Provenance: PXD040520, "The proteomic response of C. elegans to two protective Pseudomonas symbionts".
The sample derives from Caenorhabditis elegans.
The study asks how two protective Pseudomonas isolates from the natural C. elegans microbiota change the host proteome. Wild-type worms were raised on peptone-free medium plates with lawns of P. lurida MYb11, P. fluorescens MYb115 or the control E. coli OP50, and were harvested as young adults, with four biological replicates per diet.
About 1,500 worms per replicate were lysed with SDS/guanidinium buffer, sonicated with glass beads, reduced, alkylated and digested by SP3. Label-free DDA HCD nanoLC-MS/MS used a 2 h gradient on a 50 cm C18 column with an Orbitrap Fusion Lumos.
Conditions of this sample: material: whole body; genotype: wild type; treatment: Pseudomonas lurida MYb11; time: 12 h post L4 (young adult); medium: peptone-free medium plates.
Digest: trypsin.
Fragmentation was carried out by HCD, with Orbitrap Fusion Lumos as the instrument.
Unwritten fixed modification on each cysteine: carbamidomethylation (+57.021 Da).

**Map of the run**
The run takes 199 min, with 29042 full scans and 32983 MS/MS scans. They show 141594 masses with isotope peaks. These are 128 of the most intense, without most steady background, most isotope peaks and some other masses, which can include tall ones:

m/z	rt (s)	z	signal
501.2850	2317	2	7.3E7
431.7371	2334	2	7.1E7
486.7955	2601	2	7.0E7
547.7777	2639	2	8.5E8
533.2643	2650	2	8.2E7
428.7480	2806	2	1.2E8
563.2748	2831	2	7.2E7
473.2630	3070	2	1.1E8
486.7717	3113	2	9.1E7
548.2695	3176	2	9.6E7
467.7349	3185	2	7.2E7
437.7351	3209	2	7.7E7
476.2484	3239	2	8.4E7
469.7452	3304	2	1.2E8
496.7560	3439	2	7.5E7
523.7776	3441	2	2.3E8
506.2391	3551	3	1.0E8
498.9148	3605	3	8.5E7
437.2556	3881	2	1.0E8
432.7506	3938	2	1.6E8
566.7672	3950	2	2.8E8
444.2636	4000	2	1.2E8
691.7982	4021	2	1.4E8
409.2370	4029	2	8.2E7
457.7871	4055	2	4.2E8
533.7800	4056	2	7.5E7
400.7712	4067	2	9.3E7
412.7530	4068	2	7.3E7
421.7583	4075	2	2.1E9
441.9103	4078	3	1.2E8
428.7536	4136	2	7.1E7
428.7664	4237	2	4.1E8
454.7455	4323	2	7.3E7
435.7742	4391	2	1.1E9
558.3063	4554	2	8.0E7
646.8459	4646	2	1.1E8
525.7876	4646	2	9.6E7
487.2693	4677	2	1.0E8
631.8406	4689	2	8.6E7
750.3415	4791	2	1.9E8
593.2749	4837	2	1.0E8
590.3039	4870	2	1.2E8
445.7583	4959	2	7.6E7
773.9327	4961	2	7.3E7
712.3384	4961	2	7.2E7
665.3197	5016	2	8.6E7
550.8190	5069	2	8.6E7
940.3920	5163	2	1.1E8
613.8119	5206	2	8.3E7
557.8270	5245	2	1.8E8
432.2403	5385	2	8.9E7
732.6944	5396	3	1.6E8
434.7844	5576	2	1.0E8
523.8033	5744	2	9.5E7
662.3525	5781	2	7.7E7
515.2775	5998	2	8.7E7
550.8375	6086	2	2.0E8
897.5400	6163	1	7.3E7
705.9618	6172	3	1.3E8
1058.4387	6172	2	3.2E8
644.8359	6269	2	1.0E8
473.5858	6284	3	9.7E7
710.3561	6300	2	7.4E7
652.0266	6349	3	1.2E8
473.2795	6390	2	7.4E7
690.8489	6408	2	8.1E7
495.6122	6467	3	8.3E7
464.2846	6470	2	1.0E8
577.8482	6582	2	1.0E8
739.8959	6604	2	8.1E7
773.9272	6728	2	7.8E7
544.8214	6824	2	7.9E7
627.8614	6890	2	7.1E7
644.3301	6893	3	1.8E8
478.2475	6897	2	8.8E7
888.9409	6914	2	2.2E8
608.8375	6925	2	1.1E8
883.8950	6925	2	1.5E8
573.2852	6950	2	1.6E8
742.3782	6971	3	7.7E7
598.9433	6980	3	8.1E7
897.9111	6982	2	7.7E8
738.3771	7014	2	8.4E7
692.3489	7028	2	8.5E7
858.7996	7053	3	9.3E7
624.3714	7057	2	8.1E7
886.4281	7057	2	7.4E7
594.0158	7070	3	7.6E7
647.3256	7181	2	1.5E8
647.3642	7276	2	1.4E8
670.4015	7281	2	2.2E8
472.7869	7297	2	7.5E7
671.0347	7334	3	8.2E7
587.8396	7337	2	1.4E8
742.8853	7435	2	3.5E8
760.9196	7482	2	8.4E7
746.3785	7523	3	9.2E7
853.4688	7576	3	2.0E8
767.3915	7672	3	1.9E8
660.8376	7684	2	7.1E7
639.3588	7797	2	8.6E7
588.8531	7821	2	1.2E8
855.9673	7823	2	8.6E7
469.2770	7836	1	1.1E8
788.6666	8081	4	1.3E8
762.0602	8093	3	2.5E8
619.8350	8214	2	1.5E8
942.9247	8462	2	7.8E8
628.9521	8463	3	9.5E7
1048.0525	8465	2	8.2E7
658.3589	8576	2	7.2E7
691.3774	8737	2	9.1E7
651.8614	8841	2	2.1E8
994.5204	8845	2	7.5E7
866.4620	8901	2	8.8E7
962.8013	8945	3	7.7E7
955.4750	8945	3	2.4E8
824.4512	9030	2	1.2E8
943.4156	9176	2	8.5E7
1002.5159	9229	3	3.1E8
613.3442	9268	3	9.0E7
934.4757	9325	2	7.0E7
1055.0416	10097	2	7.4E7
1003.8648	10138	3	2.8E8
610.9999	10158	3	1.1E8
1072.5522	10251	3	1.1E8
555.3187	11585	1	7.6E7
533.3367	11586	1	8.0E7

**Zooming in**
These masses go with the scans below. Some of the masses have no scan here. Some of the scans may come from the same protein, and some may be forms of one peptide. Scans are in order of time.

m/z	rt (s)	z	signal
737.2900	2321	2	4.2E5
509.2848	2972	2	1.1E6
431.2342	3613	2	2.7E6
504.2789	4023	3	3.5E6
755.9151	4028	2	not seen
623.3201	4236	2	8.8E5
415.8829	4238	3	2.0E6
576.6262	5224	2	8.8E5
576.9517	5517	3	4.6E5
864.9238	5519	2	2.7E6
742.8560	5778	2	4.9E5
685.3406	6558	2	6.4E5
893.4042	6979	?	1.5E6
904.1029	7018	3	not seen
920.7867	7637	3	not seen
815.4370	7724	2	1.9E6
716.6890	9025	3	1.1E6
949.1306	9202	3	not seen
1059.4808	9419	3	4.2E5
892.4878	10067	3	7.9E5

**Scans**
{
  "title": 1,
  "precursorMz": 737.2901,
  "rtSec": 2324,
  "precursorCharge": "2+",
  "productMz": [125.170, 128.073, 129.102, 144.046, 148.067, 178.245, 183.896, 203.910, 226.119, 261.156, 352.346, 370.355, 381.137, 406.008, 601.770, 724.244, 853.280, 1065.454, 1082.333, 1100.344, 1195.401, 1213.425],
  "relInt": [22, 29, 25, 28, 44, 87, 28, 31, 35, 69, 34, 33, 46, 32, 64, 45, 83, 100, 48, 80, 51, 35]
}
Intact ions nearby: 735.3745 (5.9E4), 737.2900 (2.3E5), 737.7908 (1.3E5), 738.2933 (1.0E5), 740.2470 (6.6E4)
Fragment ions: y(2) +NK 261.156, y(9) 1065.454, b(6) 724.244, b(7) +E 853.280, b(9) +CS 1100.344, b(10) +I 1213.425, y(1)-H2O 129.102, b(9)-H2O 1082.333, a(3) 381.137
Assignment: CQ[-17.0265]HGEEECSINK
Probability correct: 0.75
Lower-ranked matches: something unlisted (prob. 0.25)
Source protein: GILT-like protein F37H8.5 (F37H8.5, O17861), if the peptide is right

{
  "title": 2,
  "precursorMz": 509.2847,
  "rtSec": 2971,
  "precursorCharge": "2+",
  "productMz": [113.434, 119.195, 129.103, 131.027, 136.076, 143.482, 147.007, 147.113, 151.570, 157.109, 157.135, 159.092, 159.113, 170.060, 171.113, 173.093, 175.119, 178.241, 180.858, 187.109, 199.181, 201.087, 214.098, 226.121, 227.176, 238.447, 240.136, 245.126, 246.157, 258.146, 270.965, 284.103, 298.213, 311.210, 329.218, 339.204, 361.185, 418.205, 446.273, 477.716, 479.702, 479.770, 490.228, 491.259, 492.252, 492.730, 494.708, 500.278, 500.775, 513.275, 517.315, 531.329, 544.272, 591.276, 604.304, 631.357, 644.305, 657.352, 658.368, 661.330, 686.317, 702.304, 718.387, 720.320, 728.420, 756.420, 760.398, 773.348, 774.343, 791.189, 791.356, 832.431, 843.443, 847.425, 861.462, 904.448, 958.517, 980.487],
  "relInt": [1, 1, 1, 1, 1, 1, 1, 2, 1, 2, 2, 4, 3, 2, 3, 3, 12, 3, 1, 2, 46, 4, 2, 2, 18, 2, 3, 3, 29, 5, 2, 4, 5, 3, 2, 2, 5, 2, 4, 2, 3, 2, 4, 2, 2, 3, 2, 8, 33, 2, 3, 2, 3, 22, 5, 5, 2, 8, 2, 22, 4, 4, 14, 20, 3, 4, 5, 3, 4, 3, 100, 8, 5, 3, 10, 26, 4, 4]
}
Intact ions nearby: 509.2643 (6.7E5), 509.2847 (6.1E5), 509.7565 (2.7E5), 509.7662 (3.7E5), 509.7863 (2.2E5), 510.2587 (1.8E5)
Fragment ions: y(1) +R 175.119, y(5) 531.329, y(8) +GCI 861.462, b(5) 544.272, b(6) +I 657.352, b(7) +V 756.420, b(8) +S 843.443, y(1)-H2O 157.109, y(2)-NH3 245.126, a(7) 728.420, p-H2O++ 500.278, p-NH3++ 500.775
Assignment: RGCIGIVSR
Probability correct: 0.98
Source protein: Succinate--CoA ligase [ADP/GDP-forming] subunit alpha, mitochondrial (sucl-1, P53596)
Probably mixed in: LLAETEDAR (2+, m/z 509.26): b(2) 227.176, y(2) 246.157, b(3) 298.213, y(3) 361.185, y(4) 490.228, y(5) 591.276, y(6) 720.320, y(7) 791.356

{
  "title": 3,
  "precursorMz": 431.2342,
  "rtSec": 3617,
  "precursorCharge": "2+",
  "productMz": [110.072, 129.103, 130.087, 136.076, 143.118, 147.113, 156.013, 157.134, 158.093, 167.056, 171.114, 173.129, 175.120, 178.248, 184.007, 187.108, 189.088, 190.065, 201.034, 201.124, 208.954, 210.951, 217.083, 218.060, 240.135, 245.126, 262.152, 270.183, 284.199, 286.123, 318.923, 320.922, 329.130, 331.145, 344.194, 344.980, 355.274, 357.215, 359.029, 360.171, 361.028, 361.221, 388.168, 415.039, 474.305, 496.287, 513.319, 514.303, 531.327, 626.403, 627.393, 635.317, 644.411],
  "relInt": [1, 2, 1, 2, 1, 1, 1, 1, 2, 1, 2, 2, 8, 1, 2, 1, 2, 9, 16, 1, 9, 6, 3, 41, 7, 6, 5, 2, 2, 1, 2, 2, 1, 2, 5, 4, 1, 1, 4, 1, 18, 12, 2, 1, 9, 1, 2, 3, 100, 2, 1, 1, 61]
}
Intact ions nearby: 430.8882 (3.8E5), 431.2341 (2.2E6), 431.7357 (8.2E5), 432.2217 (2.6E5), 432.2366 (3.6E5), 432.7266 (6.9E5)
Against scan 2, this peptide measures about 156.10 Da lighter. Shared peaks include that scan's y(1) and y(5). Shifted by that mass: that scan's b(5) to 388.168 (b(4) here).
Fragment ions: y(1) +R 175.120, y(2) +S 262.152, y(3) +V 361.221, y(4) +I 474.305, y(5) +G 531.327, y(6) +I 644.411, b(2) +GC 218.060, b(3) +I 331.145, b(4) +G 388.168, y(1)-NH3 158.093, y(2)-NH3 245.126, y(3)-NH3 344.194, y(5)-H2O 513.319, y(5)-NH3 514.303, y(6)-H2O 626.403, a(2) 190.065, a(4) 360.171, IG-CO internal 143.118, IG internal 171.114, VS internal 187.108, GIV internal 270.183, IGI internal 284.199, GIVS internal 357.215
Assignment: GCIGIVSR
Probability correct: 0.99
Source protein: Succinate--CoA ligase [ADP/GDP-forming] subunit alpha, mitochondrial (sucl-1, P53596)

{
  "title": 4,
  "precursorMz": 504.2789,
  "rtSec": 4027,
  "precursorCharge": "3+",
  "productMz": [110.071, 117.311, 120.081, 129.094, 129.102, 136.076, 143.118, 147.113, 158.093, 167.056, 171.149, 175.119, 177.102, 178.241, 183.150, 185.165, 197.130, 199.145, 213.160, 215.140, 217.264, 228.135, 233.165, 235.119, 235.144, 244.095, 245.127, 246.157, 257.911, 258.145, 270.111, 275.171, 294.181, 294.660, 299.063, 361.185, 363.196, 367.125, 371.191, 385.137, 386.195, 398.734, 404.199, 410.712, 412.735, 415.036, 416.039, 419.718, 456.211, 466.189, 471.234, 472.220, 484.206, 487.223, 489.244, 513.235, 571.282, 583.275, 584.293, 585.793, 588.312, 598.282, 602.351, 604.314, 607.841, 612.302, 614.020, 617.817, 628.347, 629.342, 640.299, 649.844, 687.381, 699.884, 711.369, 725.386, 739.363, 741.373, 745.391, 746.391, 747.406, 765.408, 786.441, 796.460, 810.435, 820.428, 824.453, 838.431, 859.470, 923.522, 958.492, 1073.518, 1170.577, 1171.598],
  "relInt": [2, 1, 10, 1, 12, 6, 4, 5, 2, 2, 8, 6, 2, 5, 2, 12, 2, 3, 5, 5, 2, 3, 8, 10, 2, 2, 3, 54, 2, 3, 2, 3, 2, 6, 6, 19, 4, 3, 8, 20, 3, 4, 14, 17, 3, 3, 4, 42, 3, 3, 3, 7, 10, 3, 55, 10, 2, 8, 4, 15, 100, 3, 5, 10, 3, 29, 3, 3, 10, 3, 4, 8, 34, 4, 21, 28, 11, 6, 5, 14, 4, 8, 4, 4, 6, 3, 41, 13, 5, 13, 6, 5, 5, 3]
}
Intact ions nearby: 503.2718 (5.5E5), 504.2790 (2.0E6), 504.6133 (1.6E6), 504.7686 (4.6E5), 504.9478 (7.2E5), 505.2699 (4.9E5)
Fragment ions: y(1) +R 175.119, y(2) +A 246.157, y(3) +D 361.185, y(4) +Q 489.244, y(4)++ 245.127, y(5) +V 588.312, y(5)++ 294.660, y(6) +V 687.381, y(7) +V 786.441, y(9) +GD 958.492, y(10) +N[+0.9840] 1073.518, y(11) +P 1170.577, y(11)++ 585.793, y(12)++ +K 649.844, b(2) +IV 213.160, b(7) 725.386, b(7)++ 363.196, b(8) +V 824.453, b(8)++ 412.735, b(9) +V 923.522, y(1)-NH3 158.093, y(4)-H2O 471.234, y(4)-NH3 472.220, y(5)-NH3 571.282, a(2) 185.165, a(8) 796.460, VV-CO internal 171.149, VV internal 199.145, VQ internal 228.135, QD internal 244.095, PN[+0.9840]G internal 270.111, GDVV internal 371.191, PN[+0.9840]GD internal 385.137, PN[+0.9840]GDV internal 484.206, PN[+0.9840]GDVV internal 583.275
Assignment: IVKPN[+0.9840]GDVVVQDAR
Probability correct: 0.98
Source protein: protein-disulfide reductase (CELE_R05H5.3, Q21763)

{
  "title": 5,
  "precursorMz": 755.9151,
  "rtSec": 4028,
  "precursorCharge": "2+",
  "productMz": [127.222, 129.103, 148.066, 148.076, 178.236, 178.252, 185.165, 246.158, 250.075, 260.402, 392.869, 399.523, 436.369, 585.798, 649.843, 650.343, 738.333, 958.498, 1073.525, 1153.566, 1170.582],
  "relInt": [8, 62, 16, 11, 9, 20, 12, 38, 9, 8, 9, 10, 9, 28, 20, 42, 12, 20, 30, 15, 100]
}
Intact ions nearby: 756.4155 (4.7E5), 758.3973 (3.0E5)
The same neutral mass as scan 4, in a different charge state and at about the same time. Recurring here: that scan's y(2), y(9), y(10), y(11), y(11)++ and y(12)++.
Fragment ions: y(2) +AR 246.158, y(9) 958.498, y(10) +N[+0.9840] 1073.525, y(11) +P 1170.582, y(11)++ 585.798, y(12)++ +K 649.843, y(11)-NH3 1153.566, a(2) 185.165
Assignment: IVKPN[+0.9840]GDVVVQDAR
Probability correct: 0.90
Source protein: protein-disulfide reductase (CELE_R05H5.3, Q21763)

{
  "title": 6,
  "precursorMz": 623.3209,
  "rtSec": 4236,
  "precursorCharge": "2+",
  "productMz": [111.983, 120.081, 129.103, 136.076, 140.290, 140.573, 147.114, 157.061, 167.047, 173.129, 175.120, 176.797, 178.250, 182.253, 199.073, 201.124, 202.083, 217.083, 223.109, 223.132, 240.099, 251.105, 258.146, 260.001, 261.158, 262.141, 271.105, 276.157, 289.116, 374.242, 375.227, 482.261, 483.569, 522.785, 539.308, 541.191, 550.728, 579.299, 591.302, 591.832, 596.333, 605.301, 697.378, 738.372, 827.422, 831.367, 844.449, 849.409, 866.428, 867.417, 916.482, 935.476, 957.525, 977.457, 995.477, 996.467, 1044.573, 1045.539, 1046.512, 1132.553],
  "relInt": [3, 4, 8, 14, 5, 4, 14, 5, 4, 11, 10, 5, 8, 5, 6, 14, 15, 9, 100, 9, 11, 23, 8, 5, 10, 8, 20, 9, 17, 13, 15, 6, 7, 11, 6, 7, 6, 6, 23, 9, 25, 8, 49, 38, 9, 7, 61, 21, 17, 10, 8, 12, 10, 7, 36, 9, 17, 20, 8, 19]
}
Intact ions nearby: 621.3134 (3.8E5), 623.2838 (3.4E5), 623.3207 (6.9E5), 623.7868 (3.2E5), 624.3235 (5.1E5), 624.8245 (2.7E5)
Fragment ions: y(1) +R 175.120, y(4) +HNL 539.308, y(5) +G 596.333, y(6) +T 697.378, y(7) +F 844.449, y(8) +L 957.525, y(9) +S 1044.573, y(9)++ 522.785, b(2) +SN 202.083, b(3) +S 289.116, y(5)-NH3 579.299, y(7)-NH3 827.422, b(3)-H2O 271.105, F immonium 120.081
Assignment: SNSLFTGHNLR
Probability correct: 0.99
Source protein: Acetyl-CoA hydrolase (acer-1, Q18599)
Probably mixed in: SYEQFSEVEK (2+, m/z 623.29): y(1) 147.114, b(2) 251.105, y(2) 276.157, y(3) 375.227, y(5) 591.302, y(6) 738.372, y(7) 866.428, y(8) 995.477

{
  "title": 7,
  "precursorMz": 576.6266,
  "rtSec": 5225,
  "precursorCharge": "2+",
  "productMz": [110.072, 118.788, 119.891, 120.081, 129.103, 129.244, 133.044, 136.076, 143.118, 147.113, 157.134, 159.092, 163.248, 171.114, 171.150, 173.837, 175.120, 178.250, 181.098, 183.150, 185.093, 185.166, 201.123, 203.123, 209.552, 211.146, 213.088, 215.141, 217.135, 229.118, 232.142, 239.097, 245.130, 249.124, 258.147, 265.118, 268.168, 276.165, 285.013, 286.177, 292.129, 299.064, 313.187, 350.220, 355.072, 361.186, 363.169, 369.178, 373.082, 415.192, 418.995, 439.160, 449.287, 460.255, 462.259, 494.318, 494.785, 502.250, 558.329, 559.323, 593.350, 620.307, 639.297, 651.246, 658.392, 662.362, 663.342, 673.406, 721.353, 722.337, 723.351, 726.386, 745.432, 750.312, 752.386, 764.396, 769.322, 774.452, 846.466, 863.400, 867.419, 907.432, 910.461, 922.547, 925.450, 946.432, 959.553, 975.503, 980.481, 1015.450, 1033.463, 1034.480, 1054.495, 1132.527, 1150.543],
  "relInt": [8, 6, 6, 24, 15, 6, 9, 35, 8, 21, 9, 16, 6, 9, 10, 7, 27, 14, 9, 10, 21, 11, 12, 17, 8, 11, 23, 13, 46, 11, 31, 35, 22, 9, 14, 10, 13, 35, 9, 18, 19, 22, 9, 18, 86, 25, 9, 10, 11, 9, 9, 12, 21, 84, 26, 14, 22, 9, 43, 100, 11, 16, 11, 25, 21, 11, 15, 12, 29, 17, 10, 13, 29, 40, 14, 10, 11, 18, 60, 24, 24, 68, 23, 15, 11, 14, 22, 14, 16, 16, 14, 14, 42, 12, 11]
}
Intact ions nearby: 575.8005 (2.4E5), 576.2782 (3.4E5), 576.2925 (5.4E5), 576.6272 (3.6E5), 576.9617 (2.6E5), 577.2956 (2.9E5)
Fragment ions: -
Assignment: no reliable match

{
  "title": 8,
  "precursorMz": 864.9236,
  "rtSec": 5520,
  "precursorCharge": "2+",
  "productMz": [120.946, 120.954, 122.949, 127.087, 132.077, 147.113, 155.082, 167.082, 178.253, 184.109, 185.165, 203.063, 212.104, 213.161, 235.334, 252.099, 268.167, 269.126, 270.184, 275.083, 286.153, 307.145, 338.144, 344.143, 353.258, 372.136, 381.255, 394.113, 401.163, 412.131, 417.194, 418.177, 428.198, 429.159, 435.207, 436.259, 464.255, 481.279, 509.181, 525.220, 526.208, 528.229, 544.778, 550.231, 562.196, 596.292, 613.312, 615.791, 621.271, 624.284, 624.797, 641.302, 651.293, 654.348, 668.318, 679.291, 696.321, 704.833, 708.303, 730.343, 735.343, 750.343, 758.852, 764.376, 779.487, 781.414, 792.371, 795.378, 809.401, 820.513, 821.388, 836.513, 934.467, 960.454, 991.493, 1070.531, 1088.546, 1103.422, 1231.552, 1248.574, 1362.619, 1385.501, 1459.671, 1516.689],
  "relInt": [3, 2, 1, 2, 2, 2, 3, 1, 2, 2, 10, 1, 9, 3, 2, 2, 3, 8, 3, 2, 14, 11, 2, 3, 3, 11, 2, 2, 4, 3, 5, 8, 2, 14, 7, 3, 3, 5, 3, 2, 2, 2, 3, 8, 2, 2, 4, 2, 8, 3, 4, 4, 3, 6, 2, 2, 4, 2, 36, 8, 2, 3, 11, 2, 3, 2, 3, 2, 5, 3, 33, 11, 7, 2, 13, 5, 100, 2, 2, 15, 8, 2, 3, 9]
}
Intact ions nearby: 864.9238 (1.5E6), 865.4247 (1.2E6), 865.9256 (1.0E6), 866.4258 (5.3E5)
Fragment ions: y(1) +K 147.113, y(2) +C 307.145, y(3) +Q 435.207, y(4) +D 550.231, y(5) +A 621.271, y(6) +S 708.303, y(7) +I 821.388, y(8) +I 934.467, y(9) +G 991.493, y(10) +P 1088.546, y(10)++ 544.778, y(11) +C 1248.574, y(11)++ 624.797, y(12) +N 1362.619, y(13) +P 1459.671, y(13)++ 730.343, y(14) +G 1516.689, y(14)++ 758.852, b(2) +LV 213.161, b(3) +G 270.184, b(5) +PN 481.279, b(6) +C 641.302, b(8) +PG 795.378, y(3)-H2O 417.194, y(3)-NH3 418.177, y(10)-H2O 1070.531, y(11)-NH3 1231.552, y(11)-H2O++ 615.791, y(14)-NH3++ 750.343, b(5)-NH3 464.255, b(6)-NH3 624.284, a(2) 185.165, a(6) 613.312, GP-CO internal 127.087, GP internal 155.082, PN-CO internal 184.109, PN internal 212.104, PGI internal 268.167, GPN internal 269.126, NC internal 275.083, PNC internal 372.136, CPGI internal 428.198, GPNC internal 429.159, PNCPG internal 526.208
Assignment: LVGPNCPGIISADQCK
Probability correct: 0.99
Source protein: Succinate--CoA ligase [ADP/GDP-forming] subunit alpha, mitochondrial (sucl-1, P53596)

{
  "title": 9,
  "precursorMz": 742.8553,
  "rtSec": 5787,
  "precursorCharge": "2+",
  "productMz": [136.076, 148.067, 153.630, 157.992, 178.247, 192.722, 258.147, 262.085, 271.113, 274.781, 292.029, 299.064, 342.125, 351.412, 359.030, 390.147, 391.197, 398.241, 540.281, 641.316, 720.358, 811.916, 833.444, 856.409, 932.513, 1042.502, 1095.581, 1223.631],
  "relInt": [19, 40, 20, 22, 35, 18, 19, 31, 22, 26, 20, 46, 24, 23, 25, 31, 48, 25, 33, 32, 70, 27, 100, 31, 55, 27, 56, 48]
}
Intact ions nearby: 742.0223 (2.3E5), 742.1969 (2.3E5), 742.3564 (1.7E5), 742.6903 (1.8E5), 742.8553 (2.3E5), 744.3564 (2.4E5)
Fragment ions: y(3) +SER 391.197, y(6) +TID 720.358, y(7) +L 833.444, y(8) +V 932.513, y(9) +Y 1095.581, y(10) +Q 1223.631, b(2) +TC 262.085, b(3) +Q 390.147, Y immonium 136.076
Assignment: TCQYVLTIDSER
Probability correct: 0.99
Source protein: Endoplasmic reticulum lectin 1 (CELE_Y105E8A.2, Q9NF22)

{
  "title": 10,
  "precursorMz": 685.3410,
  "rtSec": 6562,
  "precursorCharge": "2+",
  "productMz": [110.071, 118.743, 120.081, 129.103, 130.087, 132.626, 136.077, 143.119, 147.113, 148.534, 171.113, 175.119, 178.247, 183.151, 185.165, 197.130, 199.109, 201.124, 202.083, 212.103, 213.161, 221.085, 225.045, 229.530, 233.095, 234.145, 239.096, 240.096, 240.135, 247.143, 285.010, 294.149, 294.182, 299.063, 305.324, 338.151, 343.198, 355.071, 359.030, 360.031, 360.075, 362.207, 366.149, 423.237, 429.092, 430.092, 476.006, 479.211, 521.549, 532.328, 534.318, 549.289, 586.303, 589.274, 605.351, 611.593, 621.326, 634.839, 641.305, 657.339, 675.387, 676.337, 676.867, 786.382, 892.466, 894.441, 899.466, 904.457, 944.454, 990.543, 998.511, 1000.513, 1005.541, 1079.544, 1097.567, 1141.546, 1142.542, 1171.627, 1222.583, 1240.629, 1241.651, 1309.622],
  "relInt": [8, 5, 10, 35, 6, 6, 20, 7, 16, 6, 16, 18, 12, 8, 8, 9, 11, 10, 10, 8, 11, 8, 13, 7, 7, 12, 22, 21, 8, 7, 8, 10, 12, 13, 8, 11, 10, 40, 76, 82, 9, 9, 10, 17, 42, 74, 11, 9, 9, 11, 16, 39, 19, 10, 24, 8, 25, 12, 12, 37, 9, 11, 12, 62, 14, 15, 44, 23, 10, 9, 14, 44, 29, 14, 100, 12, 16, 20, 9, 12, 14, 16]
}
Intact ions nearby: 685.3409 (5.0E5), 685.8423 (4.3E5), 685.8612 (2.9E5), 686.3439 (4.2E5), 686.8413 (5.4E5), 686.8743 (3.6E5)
Fragment ions: y(1) +R 175.119, y(3) +FT 423.237, y(4) +Y 586.303, y(5) +A 657.339, y(6) +E 786.382, y(7) +L 899.466, y(8) +T 1000.513, y(9) +P 1097.567, y(9)++ 549.289, p-H2O++ 676.337, F immonium 120.081, Y immonium 136.077
Assignment: ASNPTLEAYFTR
Probability correct: 0.99
Source protein: TLDc domain-containing protein (CELE_Y39A3CL.4, A0A8S4QCF9)

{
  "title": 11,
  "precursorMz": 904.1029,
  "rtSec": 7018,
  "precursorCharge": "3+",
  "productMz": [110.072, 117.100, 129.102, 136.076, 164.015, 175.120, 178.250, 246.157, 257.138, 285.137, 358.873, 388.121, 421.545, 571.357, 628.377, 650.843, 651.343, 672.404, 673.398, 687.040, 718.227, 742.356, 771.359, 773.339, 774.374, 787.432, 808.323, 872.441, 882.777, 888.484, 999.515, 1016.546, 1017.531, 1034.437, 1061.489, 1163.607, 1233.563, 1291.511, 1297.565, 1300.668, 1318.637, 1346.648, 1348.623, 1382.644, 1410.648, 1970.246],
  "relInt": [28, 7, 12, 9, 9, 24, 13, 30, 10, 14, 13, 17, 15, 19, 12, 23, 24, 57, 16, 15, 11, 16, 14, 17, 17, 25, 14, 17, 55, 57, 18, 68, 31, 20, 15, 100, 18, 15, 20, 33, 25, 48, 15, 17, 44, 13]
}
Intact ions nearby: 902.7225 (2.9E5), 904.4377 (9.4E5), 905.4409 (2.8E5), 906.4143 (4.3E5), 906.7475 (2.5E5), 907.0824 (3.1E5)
Fragment ions: y(1) +R 175.120, y(5) 571.357, y(6) +T 672.404, y(7) +D 787.432, y(8) +T 888.484, y(9) +Q 1016.546, y(10) +F 1163.607, y(11) +H 1300.668, y(11)++ 650.843, b(3) +[-17.0265]-QEM[+15.9949] 388.121, b(6) +YTR 808.323, b(10) 1297.565, b(11) +I 1410.648, y(9)-NH3 999.515, b(10)-CH4SO 1233.563, b(11)-CH4SO 1346.648, b(17)-H2O++ 1061.489, a(11) 1382.644, p-CH4SO+++ 882.777, HF internal 285.137, H immonium 110.072, Y immonium 136.076, y(11)++ iso1 651.343
Assignment: [-17.0265]-QEM[+15.9949]YTRPQYTIHFQTDTPVSLR
Probability correct: 0.99
Source protein: Histidine kinase/HSP90-like ATPase domain-containing protein (hsp-75, Q2L6Y6)

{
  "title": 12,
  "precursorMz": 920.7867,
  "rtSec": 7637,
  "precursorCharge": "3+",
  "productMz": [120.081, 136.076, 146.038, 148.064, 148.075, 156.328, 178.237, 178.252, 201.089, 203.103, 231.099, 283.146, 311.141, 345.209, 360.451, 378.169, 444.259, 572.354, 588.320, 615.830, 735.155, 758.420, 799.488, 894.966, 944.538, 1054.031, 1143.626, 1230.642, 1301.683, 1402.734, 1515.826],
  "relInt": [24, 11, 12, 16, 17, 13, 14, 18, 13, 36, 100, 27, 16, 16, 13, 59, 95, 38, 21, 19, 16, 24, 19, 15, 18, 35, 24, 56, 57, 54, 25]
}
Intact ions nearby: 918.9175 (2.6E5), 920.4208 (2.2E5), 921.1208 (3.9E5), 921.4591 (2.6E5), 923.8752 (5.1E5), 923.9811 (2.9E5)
Fragment ions: y(4) 444.259, y(5) +K 572.354, y(7) +QV 799.488, y(10) +TNE 1143.626, y(11) +S 1230.642, y(11)++ 615.830, y(12) +A 1301.683, y(13) +T 1402.734, y(14) +L 1515.826, y(14)++ 758.420, y(17)++ +DSA 894.966, y(20)++ +GNF 1054.031, b(2) +TE 231.099, b(3) +F 378.169, a(2) 203.103, FY-CO internal 283.146, FY internal 311.141, F immonium 120.081, Y immonium 136.076
Assignment: TEFYLGNFDSALTASTNEQVKPATR
Probability correct: 0.99
Source protein: Endoplasmic reticulum lectin 1 (CELE_Y105E8A.2, Q9NF22)

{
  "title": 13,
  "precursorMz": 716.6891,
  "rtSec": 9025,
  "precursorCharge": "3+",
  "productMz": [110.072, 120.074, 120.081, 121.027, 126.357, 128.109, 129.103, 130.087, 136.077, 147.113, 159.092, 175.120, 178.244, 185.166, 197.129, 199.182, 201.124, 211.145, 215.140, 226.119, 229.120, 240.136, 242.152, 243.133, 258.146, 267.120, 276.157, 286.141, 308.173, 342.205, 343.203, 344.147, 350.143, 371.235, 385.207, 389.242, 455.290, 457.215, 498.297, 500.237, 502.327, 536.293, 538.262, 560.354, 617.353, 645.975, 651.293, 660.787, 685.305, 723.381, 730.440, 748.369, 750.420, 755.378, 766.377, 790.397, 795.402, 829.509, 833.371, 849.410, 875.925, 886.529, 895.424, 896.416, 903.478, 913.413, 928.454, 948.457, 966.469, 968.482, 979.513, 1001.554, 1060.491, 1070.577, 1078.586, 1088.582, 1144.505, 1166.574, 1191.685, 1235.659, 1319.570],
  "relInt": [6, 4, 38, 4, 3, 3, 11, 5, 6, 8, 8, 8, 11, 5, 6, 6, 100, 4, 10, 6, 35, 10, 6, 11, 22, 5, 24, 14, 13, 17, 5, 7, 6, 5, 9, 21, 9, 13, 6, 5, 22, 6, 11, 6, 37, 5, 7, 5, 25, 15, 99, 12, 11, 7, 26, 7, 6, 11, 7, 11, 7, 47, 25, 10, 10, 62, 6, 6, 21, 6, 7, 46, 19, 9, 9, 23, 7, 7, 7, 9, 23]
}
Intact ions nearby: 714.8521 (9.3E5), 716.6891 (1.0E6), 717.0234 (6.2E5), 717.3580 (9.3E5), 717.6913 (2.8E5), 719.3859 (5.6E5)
Fragment ions: y(1) +K 147.113, y(2) +E 276.157, y(3) +I 389.242, y(4) +L 502.327, y(5) +D 617.353, y(6) +L 730.440, y(7) +V 829.509, y(8) +G 886.529, y(9) +D 1001.554, y(10) +S 1088.582, y(11) +F 1235.659, b(2) +DL 229.120, b(3) +G 286.141, b(7) 766.377, b(8) +M[+15.9949] 913.413, b(8)++ 457.215, b(9) +F 1060.491, b(12) +SDG 1319.570, y(1)-H2O 129.103, y(1)-NH3 130.087, y(3)-H2O 371.235, y(10)-H2O 1070.577, b(7)-H2O 748.369, b(8)-CH4SO 849.410, a(2) 201.124, a(3) 258.146, IE-CO internal 215.140, IE internal 243.133, GIH internal 308.173, LDL internal 342.205, DGVL internal 385.207, LDLI internal 455.290, H immonium 110.072, F immonium 120.081
Assignment: DLGIHTEM[+15.9949]FSDGVLDLIEK
Probability correct: 0.99
Source protein: Acetyl-CoA hydrolase (acer-1, Q18599)

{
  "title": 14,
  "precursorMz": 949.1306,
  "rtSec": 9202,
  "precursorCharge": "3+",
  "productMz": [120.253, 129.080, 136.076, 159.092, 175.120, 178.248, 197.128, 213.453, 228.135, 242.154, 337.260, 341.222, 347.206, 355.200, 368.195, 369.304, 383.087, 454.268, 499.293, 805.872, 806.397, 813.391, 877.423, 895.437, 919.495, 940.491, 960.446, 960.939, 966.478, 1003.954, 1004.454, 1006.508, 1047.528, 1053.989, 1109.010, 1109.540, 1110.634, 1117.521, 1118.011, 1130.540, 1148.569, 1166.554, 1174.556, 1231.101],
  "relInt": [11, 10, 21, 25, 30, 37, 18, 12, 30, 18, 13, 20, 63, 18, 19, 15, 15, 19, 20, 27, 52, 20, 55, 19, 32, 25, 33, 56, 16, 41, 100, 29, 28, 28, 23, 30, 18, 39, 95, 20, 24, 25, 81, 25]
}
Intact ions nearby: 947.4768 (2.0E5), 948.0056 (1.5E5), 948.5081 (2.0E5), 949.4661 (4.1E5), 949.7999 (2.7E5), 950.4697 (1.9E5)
Fragment ions: y(1) +R 175.120, y(3) +TA 347.206, y(8) 806.397, y(9) +L 919.495, y(10) +S 1006.508, y(11) +C 1166.554, y(18)++ 960.446, y(19)++ +S 1003.954, y(21)++ +QV 1117.521, b(2) +LN 228.135, b(5) +ASL 499.293, y(21)-NH3++ 1109.010, b(4)-H2O 368.195, IQV internal 341.222, y(18)++ iso1 960.939
Assignment: LNASLIQVSPPDAFGFCSLGTSVDTAR plus a sodium ion in place of a proton (+21.982 Da), site not determined
Probability correct: 0.40
Lower-ranked matches: something unlisted (prob. 0.60)
Source protein: Acetyl-CoA hydrolase (acer-1, Q18599), if the peptide is right

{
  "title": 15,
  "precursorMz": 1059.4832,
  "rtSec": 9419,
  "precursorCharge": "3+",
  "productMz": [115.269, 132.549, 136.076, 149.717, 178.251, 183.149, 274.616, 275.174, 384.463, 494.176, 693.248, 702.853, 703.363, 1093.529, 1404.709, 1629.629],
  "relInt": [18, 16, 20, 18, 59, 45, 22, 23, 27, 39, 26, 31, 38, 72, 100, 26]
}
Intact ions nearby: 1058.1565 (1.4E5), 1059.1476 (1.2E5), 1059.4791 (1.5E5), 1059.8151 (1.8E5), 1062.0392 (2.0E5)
Fragment ions: y(2) +QK 275.174, y(9) 1093.529, y(12) +PTL 1404.709, y(12)++ 702.853, b(4) 494.176
Assignment: FEGCFIDSM[+15.9949]QDQSPLPTLSCIEESLQK selected as M+1
Probability correct: 0.55
Lower-ranked matches: something unlisted (prob. 0.45)
Source protein: GILT-like protein F37H8.5 (F37H8.5, O17861), if the peptide is right

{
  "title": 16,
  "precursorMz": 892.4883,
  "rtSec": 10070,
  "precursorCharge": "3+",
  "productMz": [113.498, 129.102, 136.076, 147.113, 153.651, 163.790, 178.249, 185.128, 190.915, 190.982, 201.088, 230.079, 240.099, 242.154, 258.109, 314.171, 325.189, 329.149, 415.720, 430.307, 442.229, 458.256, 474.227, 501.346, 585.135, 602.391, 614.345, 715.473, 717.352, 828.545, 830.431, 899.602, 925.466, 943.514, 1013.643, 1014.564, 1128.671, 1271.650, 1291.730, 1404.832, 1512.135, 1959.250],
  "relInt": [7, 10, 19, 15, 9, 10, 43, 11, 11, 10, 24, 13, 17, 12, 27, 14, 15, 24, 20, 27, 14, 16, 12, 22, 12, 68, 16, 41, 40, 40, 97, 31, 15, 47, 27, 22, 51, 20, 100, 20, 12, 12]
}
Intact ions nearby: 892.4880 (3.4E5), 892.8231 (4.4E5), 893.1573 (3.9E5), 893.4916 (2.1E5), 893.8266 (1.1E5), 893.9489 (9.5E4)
Fragment ions: y(1) +K 147.113, y(4) +GLI 430.307, y(5) +A 501.346, y(6) +T 602.391, y(7) +I 715.473, y(8) +L 828.545, y(9) +A 899.602, y(10) +N 1013.643, y(11) +D 1128.671, y(12) +Y 1291.730, y(13) +I 1404.832, b(4) 474.227, b(7) +TAA 717.352, b(8) +I 830.431, b(8)++ 415.720, b(9) +L 943.514, b(10) +A 1014.564, b(12) +EQ 1271.650, y(1)-H2O 129.102, AI internal 185.128, AE internal 201.088, DN internal 230.079, EQ-H2O internal 240.099, QI internal 242.154, EQ internal 258.109, LAE internal 314.171, AEQ internal 329.149, Y immonium 136.076
Assignment: TDKETAAILAEQIYDNALITAGLIK
Probability correct: 0.99
Source protein: Histidine kinase/HSP90-like ATPase domain-containing protein (hsp-75, Q2L6Y6)

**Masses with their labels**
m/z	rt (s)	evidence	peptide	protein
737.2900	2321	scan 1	CQ[-17.0265]HGEEECSINK (uncertain)	F37H8.5, if the peptide is right
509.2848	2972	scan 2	RGCIGIVSR	sucl-1
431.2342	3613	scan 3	GCIGIVSR	sucl-1
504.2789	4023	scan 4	IVKPN[+0.9840]GDVVVQDAR	protein-disulfide reductase (Q21763)
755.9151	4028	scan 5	IVKPN[+0.9840]GDVVVQDAR	protein-disulfide reductase (Q21763)
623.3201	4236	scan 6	SNSLFTGHNLR	acer-1
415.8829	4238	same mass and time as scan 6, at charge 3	SNSLFTGHNLR	acer-1
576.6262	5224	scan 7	unassigned	-
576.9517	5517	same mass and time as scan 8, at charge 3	LVGPNCPGIISADQCK	sucl-1
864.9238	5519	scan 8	LVGPNCPGIISADQCK	sucl-1
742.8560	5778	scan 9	TCQYVLTIDSER	Endoplasmic reticulum lectin 1 (Q9NF22)
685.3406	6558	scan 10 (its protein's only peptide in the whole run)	ASNPTLEAYFTR	TLDc domain-containing protein (A0A8S4QCF9) (rests on one peptide)
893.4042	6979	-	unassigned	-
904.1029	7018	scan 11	[-17.0265]-QEM[+15.9949]YTRPQYTIHFQTDTPVSLR	hsp-75
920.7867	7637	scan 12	TEFYLGNFDSALTASTNEQVKPATR	Endoplasmic reticulum lectin 1 (Q9NF22)
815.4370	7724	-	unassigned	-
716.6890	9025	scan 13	DLGIHTEM[+15.9949]FSDGVLDLIEK	acer-1
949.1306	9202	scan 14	LNASLIQVSPPDAFGFCSLGTSVDTAR, carrying a sodium ion in place of a proton (+21.982 Da) at an undetermined site (only a guess)	acer-1, if the peptide is right
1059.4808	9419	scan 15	FEGCFIDSM[+15.9949]QDQSPLPTLSCIEESLQK selected as M+1 (uncertain)	F37H8.5, if the peptide is right
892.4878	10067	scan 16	TDKETAAILAEQIYDNALITAGLIK	hsp-75

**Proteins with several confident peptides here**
- Scans 2, 3 and 8: 3 peptides of Succinate--CoA ligase [ADP/GDP-forming] subunit alpha, mitochondrial (sucl-1, P53596). These scans cover residues 145-160 and 171-179 of its 322 residues.
- Scans 6 and 13: 2 peptides of Acetyl-CoA hydrolase (acer-1, Q18599). These scans cover residues 108-118 and 266-284 of its 471 residues. Scan 14 may belong here too.
- Scans 9 and 12: 2 peptides of Endoplasmic reticulum lectin 1 (CELE_Y105E8A.2, Q9NF22). These scans cover residues 143-167 and 461-472 of its 535 residues.
- Scans 11 and 16: 2 peptides of Histidine kinase/HSP90-like ATPase domain-containing protein (hsp-75, Q2L6Y6). These scans cover residues 281-302 and 620-644 of its 672 residues.